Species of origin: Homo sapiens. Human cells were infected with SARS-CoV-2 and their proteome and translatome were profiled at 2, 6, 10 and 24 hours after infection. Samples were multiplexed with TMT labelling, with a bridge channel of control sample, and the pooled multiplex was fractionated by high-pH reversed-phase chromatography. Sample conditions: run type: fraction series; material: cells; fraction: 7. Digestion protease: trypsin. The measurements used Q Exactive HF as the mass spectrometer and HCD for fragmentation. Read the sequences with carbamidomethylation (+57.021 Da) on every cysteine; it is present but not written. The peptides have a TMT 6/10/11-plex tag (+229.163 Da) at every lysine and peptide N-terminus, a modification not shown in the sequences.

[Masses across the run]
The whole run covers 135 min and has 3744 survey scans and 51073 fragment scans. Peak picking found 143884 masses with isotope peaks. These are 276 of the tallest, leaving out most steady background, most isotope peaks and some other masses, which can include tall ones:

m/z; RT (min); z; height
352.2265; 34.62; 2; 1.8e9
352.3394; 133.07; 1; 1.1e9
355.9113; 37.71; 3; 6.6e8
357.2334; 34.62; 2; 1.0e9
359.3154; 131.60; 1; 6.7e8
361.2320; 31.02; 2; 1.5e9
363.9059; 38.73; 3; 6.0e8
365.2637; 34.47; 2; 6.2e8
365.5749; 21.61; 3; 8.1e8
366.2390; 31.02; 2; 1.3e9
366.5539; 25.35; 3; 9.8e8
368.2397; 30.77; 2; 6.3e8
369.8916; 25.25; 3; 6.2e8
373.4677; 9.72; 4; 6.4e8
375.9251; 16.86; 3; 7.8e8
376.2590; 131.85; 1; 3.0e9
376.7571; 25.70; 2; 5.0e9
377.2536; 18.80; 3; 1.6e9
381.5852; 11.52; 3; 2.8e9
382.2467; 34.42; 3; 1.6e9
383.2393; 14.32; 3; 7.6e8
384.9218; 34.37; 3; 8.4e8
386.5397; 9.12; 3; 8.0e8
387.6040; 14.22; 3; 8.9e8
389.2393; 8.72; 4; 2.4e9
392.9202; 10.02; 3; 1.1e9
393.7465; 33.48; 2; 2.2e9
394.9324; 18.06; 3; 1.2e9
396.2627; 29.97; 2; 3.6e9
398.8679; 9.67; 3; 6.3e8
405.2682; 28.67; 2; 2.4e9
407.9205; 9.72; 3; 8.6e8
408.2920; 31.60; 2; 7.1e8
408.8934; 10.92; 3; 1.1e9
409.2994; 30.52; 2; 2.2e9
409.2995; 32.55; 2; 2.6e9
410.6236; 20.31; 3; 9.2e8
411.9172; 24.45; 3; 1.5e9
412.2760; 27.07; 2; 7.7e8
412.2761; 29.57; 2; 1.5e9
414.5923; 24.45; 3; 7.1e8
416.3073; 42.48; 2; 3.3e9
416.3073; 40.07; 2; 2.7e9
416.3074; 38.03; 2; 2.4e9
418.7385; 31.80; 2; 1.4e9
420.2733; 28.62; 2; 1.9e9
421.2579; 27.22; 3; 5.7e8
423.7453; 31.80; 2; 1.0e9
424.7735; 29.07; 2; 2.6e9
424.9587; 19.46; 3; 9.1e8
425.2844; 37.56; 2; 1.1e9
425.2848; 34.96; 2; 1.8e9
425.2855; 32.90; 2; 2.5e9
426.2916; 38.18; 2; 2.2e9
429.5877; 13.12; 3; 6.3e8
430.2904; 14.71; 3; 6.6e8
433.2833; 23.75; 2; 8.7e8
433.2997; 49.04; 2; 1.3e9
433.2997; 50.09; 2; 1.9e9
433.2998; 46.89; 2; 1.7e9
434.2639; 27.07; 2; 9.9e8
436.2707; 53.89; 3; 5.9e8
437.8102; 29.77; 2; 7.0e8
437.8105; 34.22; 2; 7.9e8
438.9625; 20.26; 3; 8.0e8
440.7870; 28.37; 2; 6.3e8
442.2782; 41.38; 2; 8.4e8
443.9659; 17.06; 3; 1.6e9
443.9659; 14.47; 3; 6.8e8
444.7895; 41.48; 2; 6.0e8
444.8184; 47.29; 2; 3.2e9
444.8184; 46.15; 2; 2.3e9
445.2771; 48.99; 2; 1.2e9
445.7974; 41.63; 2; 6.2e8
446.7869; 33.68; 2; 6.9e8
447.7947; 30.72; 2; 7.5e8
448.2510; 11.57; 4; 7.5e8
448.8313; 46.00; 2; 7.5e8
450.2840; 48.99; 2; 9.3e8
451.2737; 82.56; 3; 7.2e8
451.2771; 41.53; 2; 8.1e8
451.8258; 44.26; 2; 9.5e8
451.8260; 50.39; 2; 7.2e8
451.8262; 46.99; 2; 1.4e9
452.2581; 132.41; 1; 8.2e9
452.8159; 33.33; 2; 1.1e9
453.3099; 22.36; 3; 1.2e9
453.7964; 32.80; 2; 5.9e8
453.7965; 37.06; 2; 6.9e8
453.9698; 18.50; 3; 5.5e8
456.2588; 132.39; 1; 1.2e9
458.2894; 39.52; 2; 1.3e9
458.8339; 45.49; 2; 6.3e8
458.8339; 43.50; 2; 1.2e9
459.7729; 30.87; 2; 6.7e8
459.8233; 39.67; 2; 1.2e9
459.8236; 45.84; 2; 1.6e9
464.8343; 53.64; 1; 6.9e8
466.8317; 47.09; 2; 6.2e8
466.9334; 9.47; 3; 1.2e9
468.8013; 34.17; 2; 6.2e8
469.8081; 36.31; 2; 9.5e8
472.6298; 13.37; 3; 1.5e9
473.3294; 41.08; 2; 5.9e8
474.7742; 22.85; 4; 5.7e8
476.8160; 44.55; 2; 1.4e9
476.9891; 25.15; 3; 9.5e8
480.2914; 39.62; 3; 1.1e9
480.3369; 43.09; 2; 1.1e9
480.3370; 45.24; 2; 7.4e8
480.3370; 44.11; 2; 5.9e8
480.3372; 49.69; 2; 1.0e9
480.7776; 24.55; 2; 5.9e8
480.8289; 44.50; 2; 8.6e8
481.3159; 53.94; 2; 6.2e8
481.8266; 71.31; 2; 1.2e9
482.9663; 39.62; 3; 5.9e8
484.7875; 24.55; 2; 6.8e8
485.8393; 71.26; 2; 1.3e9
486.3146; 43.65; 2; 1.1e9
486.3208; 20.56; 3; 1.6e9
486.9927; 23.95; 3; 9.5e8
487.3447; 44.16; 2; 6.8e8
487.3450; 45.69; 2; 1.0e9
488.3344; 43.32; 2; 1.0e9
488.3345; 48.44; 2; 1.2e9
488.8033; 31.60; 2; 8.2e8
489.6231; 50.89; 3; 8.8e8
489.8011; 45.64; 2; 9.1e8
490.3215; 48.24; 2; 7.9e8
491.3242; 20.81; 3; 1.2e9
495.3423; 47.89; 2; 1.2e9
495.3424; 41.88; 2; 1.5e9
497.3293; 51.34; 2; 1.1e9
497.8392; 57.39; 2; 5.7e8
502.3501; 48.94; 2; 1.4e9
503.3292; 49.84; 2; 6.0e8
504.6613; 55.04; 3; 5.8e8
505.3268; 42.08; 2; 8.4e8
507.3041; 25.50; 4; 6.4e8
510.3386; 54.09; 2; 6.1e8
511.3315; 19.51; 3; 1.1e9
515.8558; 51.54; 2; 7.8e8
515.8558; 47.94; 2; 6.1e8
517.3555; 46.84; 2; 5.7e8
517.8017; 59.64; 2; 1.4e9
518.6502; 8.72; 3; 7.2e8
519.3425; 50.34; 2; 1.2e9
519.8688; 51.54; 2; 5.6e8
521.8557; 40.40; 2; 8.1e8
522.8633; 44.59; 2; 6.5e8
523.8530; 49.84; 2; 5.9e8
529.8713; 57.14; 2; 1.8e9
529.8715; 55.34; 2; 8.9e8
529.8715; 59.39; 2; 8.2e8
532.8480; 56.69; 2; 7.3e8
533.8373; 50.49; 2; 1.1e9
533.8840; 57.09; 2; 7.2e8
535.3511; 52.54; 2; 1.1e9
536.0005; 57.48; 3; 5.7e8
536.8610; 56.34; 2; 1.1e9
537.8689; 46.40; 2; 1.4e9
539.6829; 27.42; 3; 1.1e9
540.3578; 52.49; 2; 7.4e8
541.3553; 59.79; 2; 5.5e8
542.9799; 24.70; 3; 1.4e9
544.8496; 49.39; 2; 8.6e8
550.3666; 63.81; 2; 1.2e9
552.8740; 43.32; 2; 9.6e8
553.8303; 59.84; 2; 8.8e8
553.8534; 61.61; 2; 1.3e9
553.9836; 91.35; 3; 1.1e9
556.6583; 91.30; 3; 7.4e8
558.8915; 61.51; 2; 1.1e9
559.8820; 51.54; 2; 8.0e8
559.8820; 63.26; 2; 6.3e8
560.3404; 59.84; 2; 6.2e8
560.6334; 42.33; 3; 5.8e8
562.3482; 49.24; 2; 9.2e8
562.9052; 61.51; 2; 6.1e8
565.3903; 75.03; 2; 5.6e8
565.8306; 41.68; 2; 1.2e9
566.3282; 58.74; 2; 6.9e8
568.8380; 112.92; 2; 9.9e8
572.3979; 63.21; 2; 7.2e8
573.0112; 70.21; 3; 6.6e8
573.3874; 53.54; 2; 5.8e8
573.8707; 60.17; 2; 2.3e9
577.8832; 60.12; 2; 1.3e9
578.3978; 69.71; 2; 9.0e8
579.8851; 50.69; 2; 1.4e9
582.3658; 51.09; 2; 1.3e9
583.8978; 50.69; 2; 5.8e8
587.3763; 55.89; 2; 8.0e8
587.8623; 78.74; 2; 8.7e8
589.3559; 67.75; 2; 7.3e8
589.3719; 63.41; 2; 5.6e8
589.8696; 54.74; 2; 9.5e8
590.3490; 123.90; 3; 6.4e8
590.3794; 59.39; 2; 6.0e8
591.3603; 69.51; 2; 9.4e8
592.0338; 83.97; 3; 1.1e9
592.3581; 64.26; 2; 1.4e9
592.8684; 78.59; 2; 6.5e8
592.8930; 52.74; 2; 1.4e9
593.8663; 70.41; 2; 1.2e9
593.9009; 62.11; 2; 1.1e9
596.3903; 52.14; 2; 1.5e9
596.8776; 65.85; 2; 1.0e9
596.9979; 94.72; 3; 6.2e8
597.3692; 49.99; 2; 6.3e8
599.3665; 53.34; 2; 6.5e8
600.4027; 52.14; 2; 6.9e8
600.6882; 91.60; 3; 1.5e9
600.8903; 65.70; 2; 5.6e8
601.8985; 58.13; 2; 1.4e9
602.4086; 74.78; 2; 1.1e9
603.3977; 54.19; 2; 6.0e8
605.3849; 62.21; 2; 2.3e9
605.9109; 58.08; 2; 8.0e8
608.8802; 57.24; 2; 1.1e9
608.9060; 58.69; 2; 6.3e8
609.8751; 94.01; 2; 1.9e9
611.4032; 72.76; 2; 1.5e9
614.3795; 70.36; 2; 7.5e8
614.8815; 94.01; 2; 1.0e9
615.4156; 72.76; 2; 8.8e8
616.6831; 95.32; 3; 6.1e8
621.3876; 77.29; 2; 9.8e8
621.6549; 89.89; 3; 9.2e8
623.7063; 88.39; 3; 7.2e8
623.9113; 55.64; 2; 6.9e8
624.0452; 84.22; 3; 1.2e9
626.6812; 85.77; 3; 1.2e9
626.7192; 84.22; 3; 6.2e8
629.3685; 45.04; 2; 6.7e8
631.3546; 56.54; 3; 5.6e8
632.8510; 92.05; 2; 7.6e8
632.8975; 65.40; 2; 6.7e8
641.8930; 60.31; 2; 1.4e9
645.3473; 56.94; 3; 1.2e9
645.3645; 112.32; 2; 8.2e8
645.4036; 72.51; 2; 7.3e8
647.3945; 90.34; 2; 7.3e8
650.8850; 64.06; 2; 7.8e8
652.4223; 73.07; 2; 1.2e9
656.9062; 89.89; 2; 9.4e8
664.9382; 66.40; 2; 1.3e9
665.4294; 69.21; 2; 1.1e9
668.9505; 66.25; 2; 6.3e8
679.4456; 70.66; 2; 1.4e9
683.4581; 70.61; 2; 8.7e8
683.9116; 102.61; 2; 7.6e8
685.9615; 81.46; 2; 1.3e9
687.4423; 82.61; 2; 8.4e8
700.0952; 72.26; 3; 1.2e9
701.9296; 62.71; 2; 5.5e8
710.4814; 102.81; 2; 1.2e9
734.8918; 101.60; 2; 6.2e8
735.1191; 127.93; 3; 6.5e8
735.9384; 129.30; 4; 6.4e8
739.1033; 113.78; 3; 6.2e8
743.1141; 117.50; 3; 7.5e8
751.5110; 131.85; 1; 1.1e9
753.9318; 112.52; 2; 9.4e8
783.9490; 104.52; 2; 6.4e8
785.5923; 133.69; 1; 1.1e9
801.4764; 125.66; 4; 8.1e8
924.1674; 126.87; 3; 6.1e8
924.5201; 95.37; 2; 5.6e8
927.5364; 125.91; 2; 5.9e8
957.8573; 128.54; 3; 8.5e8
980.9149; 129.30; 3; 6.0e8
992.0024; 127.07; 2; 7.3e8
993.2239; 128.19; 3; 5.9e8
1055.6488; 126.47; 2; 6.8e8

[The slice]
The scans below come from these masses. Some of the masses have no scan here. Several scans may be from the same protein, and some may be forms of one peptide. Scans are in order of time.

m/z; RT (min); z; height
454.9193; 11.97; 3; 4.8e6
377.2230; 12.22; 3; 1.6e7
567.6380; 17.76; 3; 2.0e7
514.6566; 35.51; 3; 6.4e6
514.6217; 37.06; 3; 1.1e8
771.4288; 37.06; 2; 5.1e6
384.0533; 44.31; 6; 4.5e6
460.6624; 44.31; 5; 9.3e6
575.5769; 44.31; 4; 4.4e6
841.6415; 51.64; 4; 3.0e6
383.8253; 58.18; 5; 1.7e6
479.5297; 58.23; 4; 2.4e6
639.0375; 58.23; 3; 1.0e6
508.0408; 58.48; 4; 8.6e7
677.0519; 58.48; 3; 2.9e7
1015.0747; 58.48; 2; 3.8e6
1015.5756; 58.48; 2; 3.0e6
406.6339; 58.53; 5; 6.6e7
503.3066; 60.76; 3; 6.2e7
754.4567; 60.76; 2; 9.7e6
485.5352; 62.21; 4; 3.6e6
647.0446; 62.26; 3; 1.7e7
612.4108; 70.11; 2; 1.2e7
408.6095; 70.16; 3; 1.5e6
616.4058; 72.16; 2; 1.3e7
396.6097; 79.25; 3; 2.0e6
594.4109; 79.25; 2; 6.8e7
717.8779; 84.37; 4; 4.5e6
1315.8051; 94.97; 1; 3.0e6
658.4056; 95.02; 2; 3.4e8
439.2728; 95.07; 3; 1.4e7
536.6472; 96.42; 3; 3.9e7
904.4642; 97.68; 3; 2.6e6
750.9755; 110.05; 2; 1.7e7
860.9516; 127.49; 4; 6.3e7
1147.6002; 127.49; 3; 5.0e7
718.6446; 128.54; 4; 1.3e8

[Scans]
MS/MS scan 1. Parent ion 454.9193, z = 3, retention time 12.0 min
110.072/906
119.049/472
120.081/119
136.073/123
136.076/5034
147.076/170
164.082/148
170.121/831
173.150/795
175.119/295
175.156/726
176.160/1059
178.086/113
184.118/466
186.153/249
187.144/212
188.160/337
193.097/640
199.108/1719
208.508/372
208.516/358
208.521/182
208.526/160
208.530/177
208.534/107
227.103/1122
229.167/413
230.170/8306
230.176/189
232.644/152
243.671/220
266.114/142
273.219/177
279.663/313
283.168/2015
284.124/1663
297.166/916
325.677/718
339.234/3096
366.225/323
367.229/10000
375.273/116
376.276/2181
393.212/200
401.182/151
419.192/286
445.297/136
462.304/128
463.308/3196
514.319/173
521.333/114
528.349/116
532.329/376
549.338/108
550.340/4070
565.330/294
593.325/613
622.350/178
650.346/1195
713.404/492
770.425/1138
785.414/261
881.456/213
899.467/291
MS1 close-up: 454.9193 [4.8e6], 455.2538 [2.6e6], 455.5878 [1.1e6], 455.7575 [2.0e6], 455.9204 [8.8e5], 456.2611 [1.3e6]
Peak annotations: 110.072 -> immonium H, 136.076 -> immonium Y, 184.118 -> b1++, 199.108 -> PE-CO internal, 227.103 -> PE internal, 230.170 -> intact tag, 232.644 -> b2++, 266.114 -> PEG-H2O internal, 284.124 -> PEG internal, 297.166 -> b3++, 325.677 -> b4++, 339.234 -> a1+, 367.229 -> b1+, 376.276 -> y1+, 445.297 -> y2-H2O+, 463.308 -> y2+, 532.329 -> y3-H2O+, 550.340 -> y3+, 565.330 -> a3+, 593.325 -> b3+, 622.350 -> a4+, 650.346 -> b4+, 713.404 -> y4+, 770.425 -> y5+, 881.456 -> y6-H2O+, 899.467 -> y6+
Best hit: HPEGYSSK [99%]
Source protein: FERM domain-containing protein 5 (FRMD5, Q7Z6J6)

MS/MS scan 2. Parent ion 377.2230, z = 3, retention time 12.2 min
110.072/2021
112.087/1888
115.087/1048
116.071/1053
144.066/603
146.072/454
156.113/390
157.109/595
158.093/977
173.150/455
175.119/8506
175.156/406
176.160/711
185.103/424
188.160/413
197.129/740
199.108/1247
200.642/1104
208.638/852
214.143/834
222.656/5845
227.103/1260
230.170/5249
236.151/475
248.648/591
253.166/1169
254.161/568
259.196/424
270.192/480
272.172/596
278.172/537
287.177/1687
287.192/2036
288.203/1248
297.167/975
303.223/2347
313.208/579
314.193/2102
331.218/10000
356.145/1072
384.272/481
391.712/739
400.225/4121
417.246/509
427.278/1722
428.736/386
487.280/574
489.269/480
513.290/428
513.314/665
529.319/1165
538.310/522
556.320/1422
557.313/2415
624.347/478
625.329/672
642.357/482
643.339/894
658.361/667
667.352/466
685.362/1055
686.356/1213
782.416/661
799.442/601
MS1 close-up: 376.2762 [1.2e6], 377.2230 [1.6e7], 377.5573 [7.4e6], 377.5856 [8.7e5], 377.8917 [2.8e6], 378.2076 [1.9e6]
Peak annotations: 112.087 -> immonium R-NH3, 157.109 -> y1-H2O+, 158.093 -> y1-NH3+, 175.119 -> y1+, 199.108 -> PE-CO internal, 214.143 -> y3-NH3++, 222.656 -> y3++, 227.103 -> PE internal, 230.170 -> intact tag, 270.192 -> IR internal, 278.172 -> y4-H2O++, 287.177 -> y4++, 303.223 -> a1+, 313.208 -> y2-H2O+, 314.193 -> y2-NH3+, 331.218 -> b1+, 356.145 -> PEE internal, 391.712 -> y6-NH3++, 400.225 -> y6++, 427.278 -> y3-NH3+, 529.319 -> a3+, 556.320 -> y4-NH3+, 557.313 -> b3+, 625.329 -> PEEIR internal, 658.361 -> a4+, 685.362 -> y5-NH3+, 686.356 -> b4+, 782.416 -> y6-NH3+, 799.442 -> b5+
Best hit: TPEEIRR [50%]; else TPEELRR [30%]; else TPERELR [20%]
Source protein: Annexin A4 (ANXA4, P09525) (or a close relative), if the peptide is right

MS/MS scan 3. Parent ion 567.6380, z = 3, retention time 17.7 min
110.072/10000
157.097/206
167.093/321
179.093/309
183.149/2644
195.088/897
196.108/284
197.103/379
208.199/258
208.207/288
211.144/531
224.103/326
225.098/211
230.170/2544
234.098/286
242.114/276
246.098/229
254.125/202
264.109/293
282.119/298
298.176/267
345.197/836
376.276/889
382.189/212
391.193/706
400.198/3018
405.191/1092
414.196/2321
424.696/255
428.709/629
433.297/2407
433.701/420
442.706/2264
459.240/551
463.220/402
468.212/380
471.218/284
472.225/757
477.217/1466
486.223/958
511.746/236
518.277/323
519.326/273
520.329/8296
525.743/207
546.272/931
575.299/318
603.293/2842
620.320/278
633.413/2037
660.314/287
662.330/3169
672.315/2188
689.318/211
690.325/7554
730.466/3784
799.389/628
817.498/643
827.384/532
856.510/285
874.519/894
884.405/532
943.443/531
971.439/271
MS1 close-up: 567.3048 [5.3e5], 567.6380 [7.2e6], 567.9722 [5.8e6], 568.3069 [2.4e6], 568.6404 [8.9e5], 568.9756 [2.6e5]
Peak annotations: 110.072 -> immonium H, 167.093 -> HG-CO internal, 183.149 -> PI-CO internal, 195.088 -> HG internal, 197.103 -> SH-CO internal, 211.144 -> PI internal, 224.103 -> GSP-H2O internal, 225.098 -> SH internal, 230.170 -> intact tag, 242.114 -> GSP internal, 264.109 -> GSH-H2O internal, 282.119 -> GSH internal, 298.176 -> SPI internal, 345.197 -> b1+, 376.276 -> y1+, 405.191 -> b6-H2O++, 414.196 -> b6++, 433.297 -> y2+, 433.701 -> b7-H2O++, 442.706 -> b7++, 459.240 -> b2+, 477.217 -> b8-H2O++, 486.223 -> b8++, 518.277 -> a3+, 520.329 -> y3+, 525.743 -> b9-H2O++, 546.272 -> b3+, 575.299 -> a4+, 603.293 -> b4+, 633.413 -> y4+, 662.330 -> a5+, 672.315 -> b5-H2O+, 690.325 -> b5+, 730.466 -> y5+, 799.389 -> a6+, 817.498 -> y6+, 827.384 -> b6+, 856.510 -> y7-H2O+, 874.519 -> y7+, 884.405 -> b7+, 943.443 -> a8+, 971.439 -> b8+
Best hit: DNSGSHGSPISGK [99%]
Source protein: Phytanoyl-CoA hydroxylase-interacting protein-like (PHYHIPL, Q96FC7)

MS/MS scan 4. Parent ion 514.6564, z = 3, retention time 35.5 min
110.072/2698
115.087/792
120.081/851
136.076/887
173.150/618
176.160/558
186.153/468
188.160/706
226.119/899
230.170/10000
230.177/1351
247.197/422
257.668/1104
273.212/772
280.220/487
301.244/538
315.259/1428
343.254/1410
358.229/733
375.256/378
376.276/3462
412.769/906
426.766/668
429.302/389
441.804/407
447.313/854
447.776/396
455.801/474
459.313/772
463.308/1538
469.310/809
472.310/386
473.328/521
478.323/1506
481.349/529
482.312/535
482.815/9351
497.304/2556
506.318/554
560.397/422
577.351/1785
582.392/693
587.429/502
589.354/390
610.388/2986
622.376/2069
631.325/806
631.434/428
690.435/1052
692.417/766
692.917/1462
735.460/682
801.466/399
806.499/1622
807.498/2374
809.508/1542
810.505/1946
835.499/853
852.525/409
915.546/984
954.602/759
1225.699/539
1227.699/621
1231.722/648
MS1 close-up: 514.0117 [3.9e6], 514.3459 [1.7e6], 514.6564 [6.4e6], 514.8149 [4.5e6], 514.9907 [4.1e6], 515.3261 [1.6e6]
Peak annotations: 230.170 -> intact tag, 257.668 -> b2++, 358.229 -> b1+, 376.276 -> y1+, 426.766 -> b5++, 463.308 -> y2+, 497.304 -> b2-NH3+, 577.351 -> y3+, 610.388 -> b3-NH3+, 690.435 -> y4+, 801.466 -> y5-NH3+, 835.499 -> b5-NH3+, 852.525 -> b5+, 915.546 -> y6+
Best hit: QRLPQLNSK [99%]
Source protein: Phytanoyl-CoA hydroxylase-interacting protein-like (PHYHIPL, Q96FC7)

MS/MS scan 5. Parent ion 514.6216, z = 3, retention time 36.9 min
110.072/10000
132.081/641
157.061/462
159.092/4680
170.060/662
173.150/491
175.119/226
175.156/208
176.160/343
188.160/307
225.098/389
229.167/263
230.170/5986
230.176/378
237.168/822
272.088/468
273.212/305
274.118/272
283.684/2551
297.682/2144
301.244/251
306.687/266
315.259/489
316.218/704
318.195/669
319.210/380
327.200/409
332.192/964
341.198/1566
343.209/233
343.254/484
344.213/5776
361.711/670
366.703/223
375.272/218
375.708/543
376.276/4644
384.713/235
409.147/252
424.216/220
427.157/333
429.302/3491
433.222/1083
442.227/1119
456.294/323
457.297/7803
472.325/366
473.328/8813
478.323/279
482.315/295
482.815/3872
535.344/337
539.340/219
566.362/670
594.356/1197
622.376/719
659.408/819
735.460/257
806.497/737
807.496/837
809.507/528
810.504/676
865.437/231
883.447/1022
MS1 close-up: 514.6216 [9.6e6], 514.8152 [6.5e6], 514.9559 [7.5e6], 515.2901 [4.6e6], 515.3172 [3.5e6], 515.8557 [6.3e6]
Peak annotations: 110.072 -> immonium H, 159.092 -> immonium W, 225.098 -> HS internal, 230.170 -> intact tag, 237.168 -> y2++, 297.682 -> b3++, 316.218 -> a1+, 332.192 -> b4-H2O++, 341.198 -> b4++, 344.213 -> b1+, 375.708 -> b5-H2O++, 376.276 -> y1+, 384.713 -> b5++, 427.157 -> HSSD internal, 429.302 -> a2+, 433.222 -> b6-H2O++, 442.227 -> b6++, 457.297 -> b2+, 473.328 -> y2+, 566.362 -> a3+, 594.356 -> b3+, 659.408 -> y3+, 865.437 -> b6-H2O+, 883.447 -> b6+
Best hit: NIHSSDWPK [99%]
Source protein: RNA transcription, translation and transport factor protein (RTRAF, Q9Y224)

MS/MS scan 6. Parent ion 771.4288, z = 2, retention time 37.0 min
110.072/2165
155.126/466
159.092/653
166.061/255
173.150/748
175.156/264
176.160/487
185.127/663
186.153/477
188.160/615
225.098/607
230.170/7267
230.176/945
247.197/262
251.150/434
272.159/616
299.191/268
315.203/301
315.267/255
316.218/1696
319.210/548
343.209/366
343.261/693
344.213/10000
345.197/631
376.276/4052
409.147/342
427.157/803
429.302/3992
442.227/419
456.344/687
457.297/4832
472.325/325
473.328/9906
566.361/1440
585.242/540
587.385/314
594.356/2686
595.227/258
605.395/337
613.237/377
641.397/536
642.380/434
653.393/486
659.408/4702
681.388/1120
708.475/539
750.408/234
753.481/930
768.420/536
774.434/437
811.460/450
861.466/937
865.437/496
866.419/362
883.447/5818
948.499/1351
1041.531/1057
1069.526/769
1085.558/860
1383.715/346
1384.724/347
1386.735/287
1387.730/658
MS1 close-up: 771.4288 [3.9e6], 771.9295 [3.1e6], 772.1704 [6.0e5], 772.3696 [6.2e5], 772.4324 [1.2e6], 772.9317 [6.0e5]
Same neutral mass as scan 5, in a different charge state and at about the same time. Shared peaks include that scan's b1+, b2+, b3+, b6+, b6++, y1+, y2+ and y3+.
Peak annotations: 110.072 -> immonium H, 159.092 -> immonium W, 225.098 -> HS internal, 230.170 -> intact tag, 251.150 -> IH internal, 316.218 -> a1+, 344.213 -> b1+, 376.276 -> y1+, 427.157 -> HSSD internal, 429.302 -> a2+, 442.227 -> b6++, 457.297 -> b2+, 473.328 -> y2+, 566.361 -> a3+, 594.356 -> b3+, 641.397 -> y3-H2O+, 642.380 -> y3-NH3+, 653.393 -> a4+, 659.408 -> y3+, 681.388 -> b4+, 750.408 -> b5-H2O+, 768.420 -> b5+, 774.434 -> y4+, 861.466 -> y5+, 865.437 -> b6-H2O+, 866.419 -> b6-NH3+, 883.447 -> b6+, 948.499 -> y6+, 1041.531 -> a7+, 1069.526 -> b7+, 1085.558 -> y7+
Best hit: NIHSSDWPK [99%]
Source protein: RNA transcription, translation and transport factor protein (RTRAF, Q9Y224)

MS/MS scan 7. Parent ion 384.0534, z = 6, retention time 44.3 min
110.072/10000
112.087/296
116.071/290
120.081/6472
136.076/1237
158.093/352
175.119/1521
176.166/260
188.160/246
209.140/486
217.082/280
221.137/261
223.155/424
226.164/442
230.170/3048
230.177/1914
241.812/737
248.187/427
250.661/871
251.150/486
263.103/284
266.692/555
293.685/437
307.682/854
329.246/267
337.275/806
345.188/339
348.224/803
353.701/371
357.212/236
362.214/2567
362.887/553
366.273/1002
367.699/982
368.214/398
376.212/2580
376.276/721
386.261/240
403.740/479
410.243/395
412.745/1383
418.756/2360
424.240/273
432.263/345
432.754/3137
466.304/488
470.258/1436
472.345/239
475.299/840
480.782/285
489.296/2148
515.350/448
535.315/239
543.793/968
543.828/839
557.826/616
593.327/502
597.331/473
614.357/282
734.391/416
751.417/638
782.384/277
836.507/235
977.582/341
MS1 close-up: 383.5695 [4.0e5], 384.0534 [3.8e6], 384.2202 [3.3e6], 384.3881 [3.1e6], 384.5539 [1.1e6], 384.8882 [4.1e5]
Peak annotations: 110.072 -> immonium H, 112.087 -> immonium R-NH3, 120.081 -> immonium F, 136.076 -> immonium Y, 158.093 -> y1-NH3+, 175.119 -> y1+, 223.155 -> HL-CO internal, 230.170 -> intact tag, 250.661 -> b2++, 251.150 -> HL internal, 263.103 -> FD internal, 266.692 -> y2++, 307.682 -> b3++, 348.224 -> y3++, 367.699 -> b4-NH3++, 376.212 -> b4++, 403.740 -> y4-H2O++, 412.745 -> y4++, 424.240 -> b5-NH3++, 432.754 -> b5++, 470.258 -> y5++, 480.782 -> b6-NH3++, 489.296 -> b6++, 515.350 -> y2-NH3+, 543.793 -> y6++, 557.826 -> b7++, 593.327 -> y7++, 597.331 -> b3-NH3+, 614.357 -> b3+, 734.391 -> b4-NH3+, 751.417 -> b4+, 977.582 -> b6+
Best hit: NRNHLLHVFDEYKR [99%]
Source protein: Annexin A4 (ANXA4, P09525)

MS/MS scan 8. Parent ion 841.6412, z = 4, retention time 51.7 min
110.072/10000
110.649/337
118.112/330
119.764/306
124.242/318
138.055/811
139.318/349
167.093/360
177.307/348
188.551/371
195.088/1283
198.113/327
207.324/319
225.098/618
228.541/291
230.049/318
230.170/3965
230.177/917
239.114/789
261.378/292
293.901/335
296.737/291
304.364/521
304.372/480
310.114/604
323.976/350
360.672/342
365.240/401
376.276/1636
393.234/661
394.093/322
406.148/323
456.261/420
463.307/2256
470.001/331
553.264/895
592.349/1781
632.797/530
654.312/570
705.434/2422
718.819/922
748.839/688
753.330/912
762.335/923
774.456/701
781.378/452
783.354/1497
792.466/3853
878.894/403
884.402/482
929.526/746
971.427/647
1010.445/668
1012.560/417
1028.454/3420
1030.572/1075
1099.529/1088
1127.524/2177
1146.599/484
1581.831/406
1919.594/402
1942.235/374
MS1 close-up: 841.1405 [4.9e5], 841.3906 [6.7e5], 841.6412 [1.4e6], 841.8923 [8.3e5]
Peak annotations: 110.072 -> immonium H, 167.093 -> HG-CO internal, 195.088 -> HG internal, 225.098 -> HS internal, 230.170 -> intact tag, 239.114 -> TH internal, 310.114 -> HGD internal, 365.240 -> a1+, 376.276 -> y1+, 393.234 -> b1+, 456.261 -> y6-H2O++, 463.307 -> y2+, 553.264 -> b2+, 592.349 -> y3+, 632.797 -> b9++, 654.312 -> b3+, 705.434 -> y4+, 718.819 -> b11++, 753.330 -> b12-H2O++, 762.335 -> b12++, 774.456 -> y5-H2O+, 781.378 -> y13-NH3++, 783.354 -> b4+, 792.466 -> y5+, 884.402 -> b5+, 929.526 -> y6+, 971.427 -> b6+, 1010.445 -> b7-H2O+, 1012.560 -> y7-H2O+, 1028.454 -> b7+, 1030.572 -> y7+, 1099.529 -> a8+, 1127.524 -> b8+
Best hit: YCTETSGVHGDSPYGSGTMDTHSLESK selected as M+2 [99%]
Source protein: Supervillin (SVIL, O95425)

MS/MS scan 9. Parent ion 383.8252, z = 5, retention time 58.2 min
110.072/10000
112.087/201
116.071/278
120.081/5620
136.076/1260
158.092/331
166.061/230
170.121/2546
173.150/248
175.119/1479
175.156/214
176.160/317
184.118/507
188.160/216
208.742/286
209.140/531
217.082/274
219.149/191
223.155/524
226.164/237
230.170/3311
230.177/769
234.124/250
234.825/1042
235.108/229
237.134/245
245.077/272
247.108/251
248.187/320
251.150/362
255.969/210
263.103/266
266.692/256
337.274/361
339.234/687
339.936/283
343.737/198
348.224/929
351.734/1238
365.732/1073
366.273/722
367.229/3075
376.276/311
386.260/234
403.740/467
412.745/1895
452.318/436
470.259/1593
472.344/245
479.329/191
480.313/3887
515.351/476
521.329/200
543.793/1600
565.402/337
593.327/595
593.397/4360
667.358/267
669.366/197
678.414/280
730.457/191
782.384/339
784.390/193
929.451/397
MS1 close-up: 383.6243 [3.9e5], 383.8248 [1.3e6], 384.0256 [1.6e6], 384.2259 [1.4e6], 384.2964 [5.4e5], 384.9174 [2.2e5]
Compared with scan 7, the neutral mass is about 384.19 Da lighter. The peaks in common include scan 7's y1+, y2++, y3++, y4++, y5++, y6++ and y7++. Shifted by that mass, divided by the ion's charge: scan 7's b4+ to 367.229 (b1+ here), b4++ to 184.118 (b1++ here), b6+ to 593.397 (b3+ here), b7++ to 365.732 (b4++ here).
Peak annotations: 110.072 -> immonium H, 112.087 -> immonium R-NH3, 120.081 -> immonium F, 136.076 -> immonium Y, 158.092 -> y1-NH3+, 175.119 -> y1+, 184.118 -> b1++, 209.140 -> HV-CO internal, 217.082 -> DE-CO internal, 223.155 -> LH-CO internal, 230.170 -> intact tag, 235.108 -> FD-CO internal, 237.134 -> HV internal, 245.077 -> DE internal, 251.150 -> LH internal, 263.103 -> FD internal, 266.692 -> y2++, 339.234 -> a1+, 348.224 -> y3++, 365.732 -> b4++, 367.229 -> b1+, 403.740 -> y4-H2O++, 412.745 -> y4++, 452.318 -> a2+, 470.259 -> y5++, 480.313 -> b2+, 515.351 -> y2-NH3+, 521.329 -> YK internal, 543.793 -> y6++, 565.402 -> a3+, 593.327 -> y7++, 593.397 -> b3+, 678.414 -> y3-NH3+, 730.457 -> b4+
Best hit: HLLHVFDEYKR [99%]
Source protein: Annexin A4 (ANXA4, P09525)

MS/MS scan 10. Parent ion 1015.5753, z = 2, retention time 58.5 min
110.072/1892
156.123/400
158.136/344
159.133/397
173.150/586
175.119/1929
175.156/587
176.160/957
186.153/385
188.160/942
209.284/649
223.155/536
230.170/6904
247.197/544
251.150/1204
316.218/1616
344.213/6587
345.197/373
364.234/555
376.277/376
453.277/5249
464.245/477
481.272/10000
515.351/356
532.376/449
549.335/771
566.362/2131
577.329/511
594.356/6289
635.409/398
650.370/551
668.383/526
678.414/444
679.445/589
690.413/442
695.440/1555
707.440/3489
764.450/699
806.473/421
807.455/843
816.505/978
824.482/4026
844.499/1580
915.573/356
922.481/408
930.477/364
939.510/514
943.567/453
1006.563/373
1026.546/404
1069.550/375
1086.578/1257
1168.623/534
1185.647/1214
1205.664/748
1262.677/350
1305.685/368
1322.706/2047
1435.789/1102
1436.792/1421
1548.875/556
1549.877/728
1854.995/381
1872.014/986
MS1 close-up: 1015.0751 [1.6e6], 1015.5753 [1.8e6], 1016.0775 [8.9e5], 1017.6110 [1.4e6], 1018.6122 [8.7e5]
Peak annotations: 110.072 -> immonium H, 175.119 -> y1+, 223.155 -> HL-CO internal, 230.170 -> intact tag, 251.150 -> HL internal, 316.218 -> a1+, 344.213 -> b1+, 364.234 -> HLL internal, 453.277 -> a2+, 464.245 -> b2-NH3+, 481.272 -> b2+, 515.351 -> y2-NH3+, 532.376 -> y2+, 566.362 -> a3+, 577.329 -> b3-NH3+, 594.356 -> b3+, 650.370 -> EYK internal, 678.414 -> y3-NH3+, 679.445 -> a4+, 690.413 -> b4-NH3+, 695.440 -> y3+, 707.440 -> b4+, 806.473 -> y4-H2O+, 807.455 -> y4-NH3+, 816.505 -> a5+, 824.482 -> y4+, 844.499 -> b5+, 915.573 -> a6+, 922.481 -> y5-NH3+, 939.510 -> y5+, 943.567 -> b6+, 1006.563 -> parent-NH3++, 1069.550 -> y6-NH3+, 1086.578 -> y6+, 1168.623 -> y7-NH3+, 1185.647 -> y7+, 1205.664 -> b8+, 1305.685 -> y8-NH3+, 1322.706 -> y8+, 1435.789 -> y9+, 1436.792 -> y9+ iso1, 1548.875 -> y10+, 1549.877 -> y10+ iso1
Best hit: NHLLHVFDEYKR selected as M+1 [99%]
Source protein: Annexin A4 (ANXA4, P09525)

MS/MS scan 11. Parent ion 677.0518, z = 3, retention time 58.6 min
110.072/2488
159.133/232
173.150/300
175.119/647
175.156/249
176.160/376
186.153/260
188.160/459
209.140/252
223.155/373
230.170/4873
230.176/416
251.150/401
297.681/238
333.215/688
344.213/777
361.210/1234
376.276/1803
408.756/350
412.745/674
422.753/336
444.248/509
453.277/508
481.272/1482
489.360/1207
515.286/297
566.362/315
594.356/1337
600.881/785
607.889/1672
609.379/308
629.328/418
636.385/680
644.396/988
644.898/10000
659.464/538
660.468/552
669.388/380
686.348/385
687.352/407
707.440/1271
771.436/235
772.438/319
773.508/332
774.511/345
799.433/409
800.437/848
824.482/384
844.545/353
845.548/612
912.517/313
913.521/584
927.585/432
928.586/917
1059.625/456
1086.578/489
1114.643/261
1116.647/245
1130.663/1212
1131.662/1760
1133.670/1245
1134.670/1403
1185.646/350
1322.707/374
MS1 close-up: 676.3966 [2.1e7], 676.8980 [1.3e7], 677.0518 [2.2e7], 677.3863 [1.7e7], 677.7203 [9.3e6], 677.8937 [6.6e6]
Compared with scan 9, the neutral mass is about 114.04 Da heavier. Shared peaks include that scan's y1+ and y4++. Shifted by that mass, divided by the ion's charge: scan 9's b1+ to 481.272 (b2+ here), b2+ to 594.356 (b3+ here), b3+ to 707.440 (b4+ here), b4++ to 422.753 (b5++ here).
Peak annotations: 110.072 -> immonium H, 175.119 -> y1+, 230.170 -> intact tag, 297.681 -> b3++, 344.213 -> b1+, 412.745 -> y4++, 422.753 -> b5++, 453.277 -> a2+, 481.272 -> b2+, 566.362 -> a3+, 594.356 -> b3+, 707.440 -> b4+, 824.482 -> y4+, 1086.578 -> y6+, 1185.646 -> y7+, 1322.707 -> y8+
Best hit: NHLLHVFDEYKR [99%]
Source protein: Annexin A4 (ANXA4, P09525)

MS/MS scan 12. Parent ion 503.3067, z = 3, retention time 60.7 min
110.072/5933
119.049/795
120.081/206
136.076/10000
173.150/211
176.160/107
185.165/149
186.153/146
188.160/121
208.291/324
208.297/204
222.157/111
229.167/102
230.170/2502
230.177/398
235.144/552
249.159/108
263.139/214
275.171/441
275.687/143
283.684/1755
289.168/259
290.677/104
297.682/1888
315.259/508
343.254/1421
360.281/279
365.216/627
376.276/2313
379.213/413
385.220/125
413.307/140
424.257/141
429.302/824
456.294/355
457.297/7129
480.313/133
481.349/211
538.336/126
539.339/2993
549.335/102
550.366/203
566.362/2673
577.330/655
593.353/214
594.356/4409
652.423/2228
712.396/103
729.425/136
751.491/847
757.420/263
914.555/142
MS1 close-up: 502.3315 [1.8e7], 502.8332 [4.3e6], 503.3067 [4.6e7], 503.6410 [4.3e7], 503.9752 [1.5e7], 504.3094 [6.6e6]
Peak annotations: 110.072 -> immonium H, 136.076 -> immonium Y, 230.170 -> intact tag, 235.144 -> YV-CO internal, 263.139 -> YV internal, 289.168 -> b3-NH3++, 297.682 -> b3++, 315.259 -> a1+, 343.254 -> b1+, 376.276 -> y1+, 379.213 -> b4++, 429.302 -> a2+, 457.297 -> b2+, 539.339 -> y2+, 566.362 -> a3+, 577.330 -> b3-NH3+, 594.356 -> b3+, 652.423 -> y3+, 729.425 -> a4+, 751.491 -> y4+, 757.420 -> b4+, 914.555 -> y5+
Best hit: LNHYVLYK [99%]
Source protein: 26S proteasome non-ATPase regulatory subunit 3 (PSMD3, O43242)

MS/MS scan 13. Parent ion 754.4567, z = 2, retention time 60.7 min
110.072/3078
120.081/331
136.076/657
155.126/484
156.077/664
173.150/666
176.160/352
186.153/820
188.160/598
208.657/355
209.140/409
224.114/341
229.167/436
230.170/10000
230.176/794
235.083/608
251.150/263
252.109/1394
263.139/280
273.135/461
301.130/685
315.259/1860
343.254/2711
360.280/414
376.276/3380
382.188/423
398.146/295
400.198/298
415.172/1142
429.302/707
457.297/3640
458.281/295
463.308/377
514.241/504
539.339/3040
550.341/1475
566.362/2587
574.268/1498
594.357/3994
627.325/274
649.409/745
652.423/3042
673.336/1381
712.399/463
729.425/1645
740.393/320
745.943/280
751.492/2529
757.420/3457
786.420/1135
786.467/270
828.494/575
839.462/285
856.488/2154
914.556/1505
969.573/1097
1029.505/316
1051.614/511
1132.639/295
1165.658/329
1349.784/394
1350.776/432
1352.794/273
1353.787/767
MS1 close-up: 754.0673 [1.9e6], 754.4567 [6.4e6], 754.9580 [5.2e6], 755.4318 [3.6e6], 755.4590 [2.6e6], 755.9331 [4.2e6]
The same neutral mass as scan 12, at another charge and at about the same time. Shared peaks include that scan's b2+, b3+, b4+, y1+, y2+, y3+, y4+ and y5+.
Peak annotations: 110.072 -> immonium H, 136.076 -> immonium Y, 224.114 -> NH-CO internal, 230.170 -> intact tag, 252.109 -> NH internal, 263.139 -> YV internal, 273.135 -> HY-CO internal, 301.130 -> HY internal, 315.259 -> a1+, 343.254 -> b1+, 376.276 -> y1+, 400.198 -> HYV internal, 415.172 -> NHY internal, 429.302 -> a2+, 457.297 -> b2+, 514.241 -> NHYV internal, 539.339 -> y2+, 566.362 -> a3+, 594.357 -> b3+, 652.423 -> y3+, 729.425 -> a4+, 740.393 -> b4-NH3+, 745.943 -> parent-NH3++, 751.492 -> y4+, 757.420 -> b4+, 828.494 -> a5+, 839.462 -> b5-NH3+, 856.488 -> b5+, 914.556 -> y5+, 969.573 -> b6+, 1051.614 -> y6+, 1132.639 -> b7+, 1165.658 -> y7+
Best hit: LNHYVLYK [99%]
Source protein: 26S proteasome non-ATPase regulatory subunit 3 (PSMD3, O43242)

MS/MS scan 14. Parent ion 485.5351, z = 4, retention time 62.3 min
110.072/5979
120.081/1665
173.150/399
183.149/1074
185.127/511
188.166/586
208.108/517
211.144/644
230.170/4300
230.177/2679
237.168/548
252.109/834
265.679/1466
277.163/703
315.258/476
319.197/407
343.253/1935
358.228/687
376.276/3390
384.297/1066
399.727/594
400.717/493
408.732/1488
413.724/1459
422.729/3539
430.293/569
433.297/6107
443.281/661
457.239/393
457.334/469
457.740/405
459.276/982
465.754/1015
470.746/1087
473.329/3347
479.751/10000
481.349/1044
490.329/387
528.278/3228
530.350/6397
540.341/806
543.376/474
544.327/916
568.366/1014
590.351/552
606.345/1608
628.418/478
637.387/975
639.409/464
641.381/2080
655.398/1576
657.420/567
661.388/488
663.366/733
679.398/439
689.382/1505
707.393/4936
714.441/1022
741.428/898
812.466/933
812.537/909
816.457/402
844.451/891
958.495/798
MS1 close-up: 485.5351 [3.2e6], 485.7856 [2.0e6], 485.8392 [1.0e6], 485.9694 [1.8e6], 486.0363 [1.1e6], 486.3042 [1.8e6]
Peak annotations: 110.072 -> immonium H, 120.081 -> immonium F, 183.149 -> PL-CO internal, 211.144 -> PL internal, 230.170 -> intact tag, 252.109 -> HN internal, 265.679 -> y3++, 358.228 -> b1+, 376.276 -> y1+, 413.724 -> b5-H2O++, 422.729 -> b5++, 433.297 -> y2+, 459.276 -> b2+, 470.746 -> b6-H2O++, 479.751 -> b6++, 528.278 -> b7++, 530.350 -> y3+, 606.345 -> b3+, 641.381 -> y4-NH3+, 679.398 -> a4+, 689.382 -> b4-H2O+, 707.393 -> b4+, 816.457 -> a5+, 844.451 -> b5+, 958.495 -> b6+
Best hit: QTFTHNPLLQPGK [99%]
Source protein: Mitochondrial inner membrane protein OXA1L (OXA1L, Q15070)

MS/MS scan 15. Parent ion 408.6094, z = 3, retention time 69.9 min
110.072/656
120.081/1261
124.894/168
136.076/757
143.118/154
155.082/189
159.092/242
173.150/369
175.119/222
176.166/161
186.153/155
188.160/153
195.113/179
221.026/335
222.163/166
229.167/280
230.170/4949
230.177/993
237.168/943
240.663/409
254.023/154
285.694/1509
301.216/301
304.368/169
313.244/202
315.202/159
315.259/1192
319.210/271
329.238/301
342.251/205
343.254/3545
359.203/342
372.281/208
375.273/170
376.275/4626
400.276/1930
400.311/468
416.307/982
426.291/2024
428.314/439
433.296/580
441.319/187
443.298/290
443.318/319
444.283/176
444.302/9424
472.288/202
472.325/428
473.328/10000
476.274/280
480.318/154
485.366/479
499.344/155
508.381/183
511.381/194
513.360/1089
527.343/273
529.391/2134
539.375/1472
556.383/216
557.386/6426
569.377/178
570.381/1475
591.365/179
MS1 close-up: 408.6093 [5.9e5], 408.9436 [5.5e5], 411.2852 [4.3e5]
Peak annotations: 195.113 -> PP internal, 230.170 -> intact tag, 237.168 -> y2++, 285.694 -> y3++, 315.259 -> a1+, 343.254 -> b1+, 376.275 -> y1+, 416.307 -> a2+, 426.291 -> b2-H2O+, 444.302 -> b2+, 473.328 -> y2+, 529.391 -> a3+, 539.375 -> b3-H2O+, 557.386 -> b3+, 570.381 -> y3+
Best hit: LTLPPPK [95%]
Source protein: Large ribosomal subunit protein mL51 (MRPL51, Q4U2R6)

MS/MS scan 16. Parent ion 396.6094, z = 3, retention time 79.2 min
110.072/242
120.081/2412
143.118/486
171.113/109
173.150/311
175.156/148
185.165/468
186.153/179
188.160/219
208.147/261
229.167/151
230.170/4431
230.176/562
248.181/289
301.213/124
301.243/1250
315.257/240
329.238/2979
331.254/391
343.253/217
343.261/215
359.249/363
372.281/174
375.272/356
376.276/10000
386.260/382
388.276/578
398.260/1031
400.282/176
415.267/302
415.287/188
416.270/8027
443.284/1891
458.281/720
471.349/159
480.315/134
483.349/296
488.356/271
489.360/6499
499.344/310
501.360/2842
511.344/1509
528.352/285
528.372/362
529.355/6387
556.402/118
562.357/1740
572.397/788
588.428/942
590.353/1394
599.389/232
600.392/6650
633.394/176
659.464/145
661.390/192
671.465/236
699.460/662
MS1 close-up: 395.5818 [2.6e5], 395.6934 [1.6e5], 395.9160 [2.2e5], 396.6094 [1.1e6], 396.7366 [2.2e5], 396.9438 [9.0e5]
Peak annotations: 143.118 -> AV-CO internal, 171.113 -> AV internal, 230.170 -> intact tag, 301.243 -> a1+, 329.238 -> b1+, 359.249 -> y1-NH3+, 376.276 -> y1+, 388.276 -> a2+, 398.260 -> b2-H2O+, 416.270 -> b2+, 471.349 -> y2-H2O+, 489.360 -> y2+, 501.360 -> a3+, 511.344 -> b3-H2O+, 529.355 -> b3+, 572.397 -> a4+, 588.428 -> y3+, 600.392 -> b4+, 659.464 -> y4+, 671.465 -> a5+, 699.460 -> b5+
Best hit: VSIAVIK [99%]
Source protein: Dual specificity mitogen-activated protein kinase kinase 1 (MAP2K1, Q02750)

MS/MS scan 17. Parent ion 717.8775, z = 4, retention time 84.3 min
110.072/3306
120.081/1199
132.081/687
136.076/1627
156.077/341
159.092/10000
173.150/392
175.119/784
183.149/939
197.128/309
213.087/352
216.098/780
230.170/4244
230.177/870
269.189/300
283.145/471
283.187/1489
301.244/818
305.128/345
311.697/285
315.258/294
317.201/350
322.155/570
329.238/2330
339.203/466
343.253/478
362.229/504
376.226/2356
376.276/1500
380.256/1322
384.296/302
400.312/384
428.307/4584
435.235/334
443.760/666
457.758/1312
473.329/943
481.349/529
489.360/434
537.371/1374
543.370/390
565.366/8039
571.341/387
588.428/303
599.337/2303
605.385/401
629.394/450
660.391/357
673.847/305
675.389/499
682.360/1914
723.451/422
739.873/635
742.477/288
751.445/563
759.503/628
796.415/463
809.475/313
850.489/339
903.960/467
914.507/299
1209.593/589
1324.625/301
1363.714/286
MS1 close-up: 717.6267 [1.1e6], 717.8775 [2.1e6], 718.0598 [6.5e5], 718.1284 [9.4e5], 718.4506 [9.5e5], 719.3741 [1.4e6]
Peak annotations: 110.072 -> immonium H, 120.081 -> immonium F, 136.076 -> immonium Y, 159.092 -> immonium W, 175.119 -> y1+, 216.098 -> SQ internal, 230.170 -> intact tag, 283.187 -> b3++, 301.244 -> a1+, 329.238 -> b1+, 376.226 -> b4++, 380.256 -> y4++, 400.312 -> a2+, 428.307 -> b2+, 457.758 -> b5++, 537.371 -> a3+, 565.366 -> b3+, 629.394 -> y3-NH3+, 673.847 -> y10-NH3++, 682.360 -> y10++, 723.451 -> a4+, 739.873 -> y11++, 742.477 -> y4-NH3+, 751.445 -> b4+, 759.503 -> y4+, 796.415 -> b11++, 903.960 -> y14++, 914.507 -> b5+, 1363.714 -> y10+
Best hit: VVHWYFSQLDSNSSNDINKR selected as M+1 [99%]
Source protein: SPARC-related modular calcium-binding protein 1 (SMOC1, Q9H4F8)

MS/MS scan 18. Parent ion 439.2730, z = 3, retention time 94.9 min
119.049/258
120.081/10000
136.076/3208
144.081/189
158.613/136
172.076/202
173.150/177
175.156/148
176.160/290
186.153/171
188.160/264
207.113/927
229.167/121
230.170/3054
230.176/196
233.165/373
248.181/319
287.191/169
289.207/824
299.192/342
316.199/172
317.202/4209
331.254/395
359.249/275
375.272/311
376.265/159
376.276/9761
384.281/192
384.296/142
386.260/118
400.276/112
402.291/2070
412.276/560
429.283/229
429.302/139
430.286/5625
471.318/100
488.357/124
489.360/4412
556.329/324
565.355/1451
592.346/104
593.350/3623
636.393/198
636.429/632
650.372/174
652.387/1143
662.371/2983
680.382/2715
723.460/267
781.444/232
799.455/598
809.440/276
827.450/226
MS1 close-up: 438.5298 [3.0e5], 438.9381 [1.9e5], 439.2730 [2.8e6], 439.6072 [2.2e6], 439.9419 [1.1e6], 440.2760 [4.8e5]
Peak annotations: 120.081 -> immonium F, 136.076 -> immonium Y, 230.170 -> intact tag, 289.207 -> a1+, 317.202 -> b1+, 359.249 -> y1-NH3+, 376.276 -> y1+, 402.291 -> a2+, 412.276 -> b2-H2O+, 430.286 -> b2+, 489.360 -> y2+, 565.355 -> a3+, 593.350 -> b3+, 636.429 -> y3+, 652.387 -> a4+, 662.371 -> b4-H2O+, 680.382 -> b4+, 723.460 -> y4+, 799.455 -> a5+, 809.440 -> b5-H2O+, 827.450 -> b5+
Best hit: SLYSFIK [99%]
Source protein: Annexin A4 (ANXA4, P09525)

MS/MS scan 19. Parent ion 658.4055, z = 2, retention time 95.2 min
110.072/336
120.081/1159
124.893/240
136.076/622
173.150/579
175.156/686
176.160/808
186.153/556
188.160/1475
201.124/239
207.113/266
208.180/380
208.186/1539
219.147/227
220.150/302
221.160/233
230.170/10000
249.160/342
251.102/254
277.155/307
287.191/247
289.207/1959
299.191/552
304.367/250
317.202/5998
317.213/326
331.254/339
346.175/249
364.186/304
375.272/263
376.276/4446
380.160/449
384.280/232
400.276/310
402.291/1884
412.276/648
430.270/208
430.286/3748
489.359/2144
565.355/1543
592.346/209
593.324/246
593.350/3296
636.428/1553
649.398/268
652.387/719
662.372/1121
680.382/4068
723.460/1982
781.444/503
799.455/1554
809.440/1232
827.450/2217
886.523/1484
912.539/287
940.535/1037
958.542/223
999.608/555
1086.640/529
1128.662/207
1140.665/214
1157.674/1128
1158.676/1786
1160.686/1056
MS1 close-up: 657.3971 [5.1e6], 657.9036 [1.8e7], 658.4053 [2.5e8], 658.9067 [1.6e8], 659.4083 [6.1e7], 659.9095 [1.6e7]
Same neutral mass as scan 18, at another charge and at about the same time. Recurring here: that scan's b2+, b3+, b4+, b5+, y1+, y2+, y3+ and y4+.
Peak annotations: 120.081 -> immonium F, 136.076 -> immonium Y, 230.170 -> intact tag, 249.160 -> LY-CO internal, 251.102 -> YS internal, 277.155 -> LY internal, 289.207 -> a1+, 317.202 -> b1+, 346.175 -> LYS-H2O internal, 364.186 -> LYS internal, 376.276 -> y1+, 402.291 -> a2+, 412.276 -> b2-H2O+, 430.286 -> b2+, 489.359 -> y2+, 565.355 -> a3+, 593.350 -> b3+, 636.428 -> y3+, 649.398 -> parent-H2O++, 652.387 -> a4+, 662.372 -> b4-H2O+, 680.382 -> b4+, 723.460 -> y4+, 799.455 -> a5+, 809.440 -> b5-H2O+, 827.450 -> b5+, 886.523 -> y5+, 912.539 -> a6+, 940.535 -> b6+, 999.608 -> y6+
Best hit: SLYSFIK [99%]
Source protein: Annexin A4 (ANXA4, P09525)

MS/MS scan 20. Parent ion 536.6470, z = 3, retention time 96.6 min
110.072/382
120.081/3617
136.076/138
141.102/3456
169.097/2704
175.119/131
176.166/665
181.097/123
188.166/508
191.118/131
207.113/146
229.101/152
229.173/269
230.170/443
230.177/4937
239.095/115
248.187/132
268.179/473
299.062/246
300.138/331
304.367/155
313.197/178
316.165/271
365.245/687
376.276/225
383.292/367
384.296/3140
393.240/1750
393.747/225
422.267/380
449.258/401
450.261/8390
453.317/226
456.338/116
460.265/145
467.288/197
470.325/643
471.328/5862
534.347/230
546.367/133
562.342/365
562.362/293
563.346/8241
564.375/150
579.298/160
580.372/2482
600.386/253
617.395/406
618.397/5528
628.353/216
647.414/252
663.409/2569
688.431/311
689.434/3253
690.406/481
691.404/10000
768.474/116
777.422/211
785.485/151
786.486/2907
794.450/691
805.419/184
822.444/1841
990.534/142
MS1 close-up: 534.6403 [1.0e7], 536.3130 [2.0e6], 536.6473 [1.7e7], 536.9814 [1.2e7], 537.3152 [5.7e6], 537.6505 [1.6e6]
Peak annotations: -
Best hit: no confident match

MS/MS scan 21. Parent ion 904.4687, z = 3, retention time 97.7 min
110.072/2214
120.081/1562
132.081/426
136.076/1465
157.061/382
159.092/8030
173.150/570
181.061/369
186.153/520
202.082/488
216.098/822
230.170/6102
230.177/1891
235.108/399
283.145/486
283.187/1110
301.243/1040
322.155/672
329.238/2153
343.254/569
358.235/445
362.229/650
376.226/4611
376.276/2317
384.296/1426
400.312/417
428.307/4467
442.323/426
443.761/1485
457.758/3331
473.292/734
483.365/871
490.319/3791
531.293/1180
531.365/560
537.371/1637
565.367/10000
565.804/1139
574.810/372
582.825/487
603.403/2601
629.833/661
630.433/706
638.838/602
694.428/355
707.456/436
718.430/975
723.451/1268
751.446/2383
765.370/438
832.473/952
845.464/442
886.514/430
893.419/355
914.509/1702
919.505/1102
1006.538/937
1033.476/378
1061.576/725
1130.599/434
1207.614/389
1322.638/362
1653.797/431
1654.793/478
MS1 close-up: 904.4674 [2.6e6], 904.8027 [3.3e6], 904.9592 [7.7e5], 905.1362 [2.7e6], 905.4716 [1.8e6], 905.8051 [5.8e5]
Peak annotations: 110.072 -> immonium H, 120.081 -> immonium F, 136.076 -> immonium Y, 159.092 -> immonium W, 202.082 -> SN internal, 216.098 -> SQ internal, 230.170 -> intact tag, 235.108 -> FS internal, 283.187 -> b3++, 301.243 -> a1+, 329.238 -> b1+, 376.226 -> b4++, 376.276 -> y1+, 400.312 -> a2+, 428.307 -> b2+, 457.758 -> b5++, 473.292 -> y2-NH3+, 490.319 -> y2+, 531.293 -> b6++, 537.371 -> a3+, 565.367 -> b3+, 565.804 -> b7-H2O++, 574.810 -> b7++, 603.403 -> y3+, 629.833 -> b8-H2O++, 638.838 -> b8++, 718.430 -> y4+, 723.451 -> a4+, 751.446 -> b4+, 832.473 -> y5+, 886.514 -> a5+, 914.509 -> b5+, 919.505 -> y6+, 1006.538 -> y7+, 1061.576 -> b6+, 1130.599 -> b7-H2O+, 1207.614 -> y9+, 1322.638 -> y10+
Best hit: VVHWYFSQLDSNSSNDINK [99%]
Source protein: SPARC-related modular calcium-binding protein 1 (SMOC1, Q9H4F8)

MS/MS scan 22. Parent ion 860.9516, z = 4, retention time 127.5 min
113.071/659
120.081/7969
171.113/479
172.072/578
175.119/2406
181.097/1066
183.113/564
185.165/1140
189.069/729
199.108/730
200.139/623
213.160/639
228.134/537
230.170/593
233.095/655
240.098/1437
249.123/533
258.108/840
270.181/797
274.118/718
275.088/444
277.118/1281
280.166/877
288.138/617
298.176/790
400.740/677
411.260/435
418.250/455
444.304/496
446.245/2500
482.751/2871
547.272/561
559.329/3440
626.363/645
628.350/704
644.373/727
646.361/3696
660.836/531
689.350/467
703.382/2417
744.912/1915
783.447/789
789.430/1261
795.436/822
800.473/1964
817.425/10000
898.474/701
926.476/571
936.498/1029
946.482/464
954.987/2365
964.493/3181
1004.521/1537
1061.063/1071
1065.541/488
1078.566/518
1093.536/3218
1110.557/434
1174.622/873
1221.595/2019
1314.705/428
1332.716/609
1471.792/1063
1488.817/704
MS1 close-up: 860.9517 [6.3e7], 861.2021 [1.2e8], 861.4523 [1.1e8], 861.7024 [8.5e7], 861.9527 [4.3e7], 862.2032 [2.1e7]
Peak annotations: 120.081 -> immonium F, 171.113 -> TP-CO internal, 172.072 -> GN internal, 175.119 -> y1+, 181.097 -> TP-H2O internal, 185.165 -> VI-CO internal, 189.069 -> GM internal, 199.108 -> TP internal, 200.139 -> QV-CO internal, 213.160 -> VI internal, 228.134 -> QV internal, 230.170 -> intact tag, 233.095 -> MT internal, 240.098 -> EQ-H2O internal, 249.123 -> FE-CO internal, 258.108 -> EQ internal, 270.181 -> IVG internal, 277.118 -> FE internal, 280.166 -> PTV-H2O internal, 288.138 -> VGM internal, 298.176 -> PTV internal, 400.740 -> y6++, 411.260 -> PTVL internal, 418.250 -> a2+, 444.304 -> y3+, 446.245 -> b2+, 559.329 -> b3+, 628.350 -> b4-H2O+, 646.361 -> b4+, 689.350 -> PTVLYD internal, 703.382 -> b5+, 744.912 -> y12++, 783.447 -> y6-NH3+, 789.430 -> a6+, 795.436 -> y13++, 800.473 -> y6+, 817.425 -> b6+, 898.474 -> y7-NH3+, 926.476 -> y15++, 936.498 -> a7+, 946.482 -> b7-H2O+, 954.987 -> y16++, 964.493 -> b7+, 1004.521 -> y17++, 1061.063 -> y18++, 1065.541 -> a8+, 1078.566 -> y8+, 1093.536 -> b8+, 1174.622 -> y20++, 1221.595 -> b9+, 1471.792 -> y12-NH3+, 1488.817 -> y12+
Best hit: SELSGNFEQVIVGMMTPTVLYDVQELRR [99%]
Source protein: Annexin A4 (ANXA4, P09525)

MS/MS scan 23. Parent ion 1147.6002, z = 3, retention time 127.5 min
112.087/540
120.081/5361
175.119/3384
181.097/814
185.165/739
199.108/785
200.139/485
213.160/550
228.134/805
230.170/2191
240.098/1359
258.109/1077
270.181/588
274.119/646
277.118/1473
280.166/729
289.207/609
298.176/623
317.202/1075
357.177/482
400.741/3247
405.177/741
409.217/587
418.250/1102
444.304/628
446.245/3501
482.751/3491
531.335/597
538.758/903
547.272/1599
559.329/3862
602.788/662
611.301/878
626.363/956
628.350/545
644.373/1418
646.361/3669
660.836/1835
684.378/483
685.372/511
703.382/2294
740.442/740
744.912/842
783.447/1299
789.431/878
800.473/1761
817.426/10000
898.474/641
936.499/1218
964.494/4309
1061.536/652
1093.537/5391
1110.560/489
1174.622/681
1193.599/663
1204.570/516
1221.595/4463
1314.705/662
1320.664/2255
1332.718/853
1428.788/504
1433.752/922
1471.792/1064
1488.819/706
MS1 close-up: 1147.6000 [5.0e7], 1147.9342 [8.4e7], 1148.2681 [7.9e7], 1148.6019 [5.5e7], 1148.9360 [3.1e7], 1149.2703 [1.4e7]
Same neutral mass as scan 22, in a different charge state and at about the same time. Shared peaks include scan 22's b9+, y1+, y3+, y6+, y6++, y12+, y12++ and y20++.
Peak annotations: 112.087 -> immonium R-NH3, 120.081 -> immonium F, 175.119 -> y1+, 181.097 -> TP-H2O internal, 185.165 -> VI-CO internal, 199.108 -> TP internal, 200.139 -> QV-CO internal, 213.160 -> VI internal, 228.134 -> QV internal, 230.170 -> intact tag, 240.098 -> EQ-H2O internal, 258.109 -> EQ internal, 270.181 -> IVG internal, 277.118 -> FE internal, 280.166 -> PTV-H2O internal, 289.207 -> a1+, 298.176 -> PTV internal, 317.202 -> b1+, 357.177 -> EQV internal, 400.741 -> y6++, 405.177 -> FEQ internal, 418.250 -> a2+, 444.304 -> y3+, 446.245 -> b2+, 531.335 -> a3+, 559.329 -> b3+, 628.350 -> b4-H2O+, 646.361 -> b4+, 684.378 -> y5-NH3+, 685.372 -> b5-H2O+, 703.382 -> b5+, 744.912 -> y12++, 783.447 -> y6-NH3+, 789.431 -> a6+, 800.473 -> y6+, 817.426 -> b6+, 898.474 -> y7-NH3+, 936.499 -> a7+, 964.494 -> b7+, 1061.536 -> y8-NH3+, 1093.537 -> b8+, 1174.622 -> y20++, 1193.599 -> a9+, 1204.570 -> b9-NH3+, 1221.595 -> b9+, 1320.664 -> b10+, 1433.752 -> b11+, 1471.792 -> y12-NH3+, 1488.819 -> y12+
Best hit: SELSGNFEQVIVGMMTPTVLYDVQELRR [99%]
Source protein: Annexin A4 (ANXA4, P09525)

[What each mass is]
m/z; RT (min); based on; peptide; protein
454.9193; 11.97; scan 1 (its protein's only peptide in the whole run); HPEGYSSK; FRMD5 (rests on one peptide)
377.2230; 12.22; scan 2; TPEEIRR (only a guess); ANXA4 (or a close relative), if the peptide is right
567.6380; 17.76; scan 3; DNSGSHGSPISGK; PHYHIPL
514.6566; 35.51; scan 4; QRLPQLNSK; PHYHIPL
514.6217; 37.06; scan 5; NIHSSDWPK; RTRAF
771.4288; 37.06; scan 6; NIHSSDWPK; RTRAF
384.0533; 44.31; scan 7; NRNHLLHVFDEYKR; ANXA4
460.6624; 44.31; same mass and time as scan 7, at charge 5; NRNHLLHVFDEYKR; ANXA4
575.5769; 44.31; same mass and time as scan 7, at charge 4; NRNHLLHVFDEYKR; ANXA4
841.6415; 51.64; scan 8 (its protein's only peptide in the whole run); YCTETSGVHGDSPYGSGTMDTHSLESK selected as M+2; SVIL (rests on one peptide)
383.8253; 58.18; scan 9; HLLHVFDEYKR; ANXA4
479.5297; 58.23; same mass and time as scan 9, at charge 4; HLLHVFDEYKR; ANXA4
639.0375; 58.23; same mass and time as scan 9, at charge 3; HLLHVFDEYKR; ANXA4
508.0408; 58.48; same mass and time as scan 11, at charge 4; NHLLHVFDEYKR; ANXA4
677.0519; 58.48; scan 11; NHLLHVFDEYKR; ANXA4
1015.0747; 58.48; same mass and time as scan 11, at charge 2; NHLLHVFDEYKR; ANXA4
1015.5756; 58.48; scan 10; NHLLHVFDEYKR selected as M+1; ANXA4
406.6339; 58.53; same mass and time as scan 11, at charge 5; NHLLHVFDEYKR; ANXA4
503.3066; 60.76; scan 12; LNHYVLYK; PSMD3
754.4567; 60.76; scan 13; LNHYVLYK; PSMD3
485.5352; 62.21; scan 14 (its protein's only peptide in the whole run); QTFTHNPLLQPGK; OXA1L (rests on one peptide)
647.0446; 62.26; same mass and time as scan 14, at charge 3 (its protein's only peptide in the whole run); QTFTHNPLLQPGK; OXA1L (rests on one peptide)
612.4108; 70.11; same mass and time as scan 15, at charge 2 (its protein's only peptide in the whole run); LTLPPPK; MRPL51 (rests on one peptide)
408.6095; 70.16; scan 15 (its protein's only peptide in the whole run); LTLPPPK; MRPL51 (rests on one peptide)
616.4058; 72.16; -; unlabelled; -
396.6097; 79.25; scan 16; VSIAVIK; MAP2K1
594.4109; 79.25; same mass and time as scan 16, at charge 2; VSIAVIK; MAP2K1
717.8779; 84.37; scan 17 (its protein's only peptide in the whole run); VVHWYFSQLDSNSSNDINKR selected as M+1; SMOC1 (rests on one peptide)
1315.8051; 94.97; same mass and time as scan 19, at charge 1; SLYSFIK; ANXA4
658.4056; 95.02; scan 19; SLYSFIK; ANXA4
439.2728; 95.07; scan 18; SLYSFIK; ANXA4
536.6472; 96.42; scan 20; unlabelled; -
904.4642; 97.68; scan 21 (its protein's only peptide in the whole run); VVHWYFSQLDSNSSNDINK; SMOC1 (rests on one peptide)
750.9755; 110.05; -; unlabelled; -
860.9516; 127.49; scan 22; SELSGNFEQVIVGMMTPTVLYDVQELRR; ANXA4
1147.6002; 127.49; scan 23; SELSGNFEQVIVGMMTPTVLYDVQELRR; ANXA4
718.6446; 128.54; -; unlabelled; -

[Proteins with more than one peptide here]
- Scans 3 and 4: 2 peptides of Phytanoyl-CoA hydroxylase-interacting protein-like (PHYHIPL, Q96FC7). These scans cover residues 212-224 and 298-306 of its 376 residues.
- Scans 7, 9, 10, 11, 18, 19, 22 and 23: 5 peptides of Annexin A4 (ANXA4, P09525). These scans cover residues 70-97, 201-214 and 294-300 of its 319 residues. Scan 2 may belong here too.
- Scans 17 and 21: 2 peptides of SPARC-related modular calcium-binding protein 1 (SMOC1, Q9H4F8). These scans cover residues 363-382 of its 434 residues.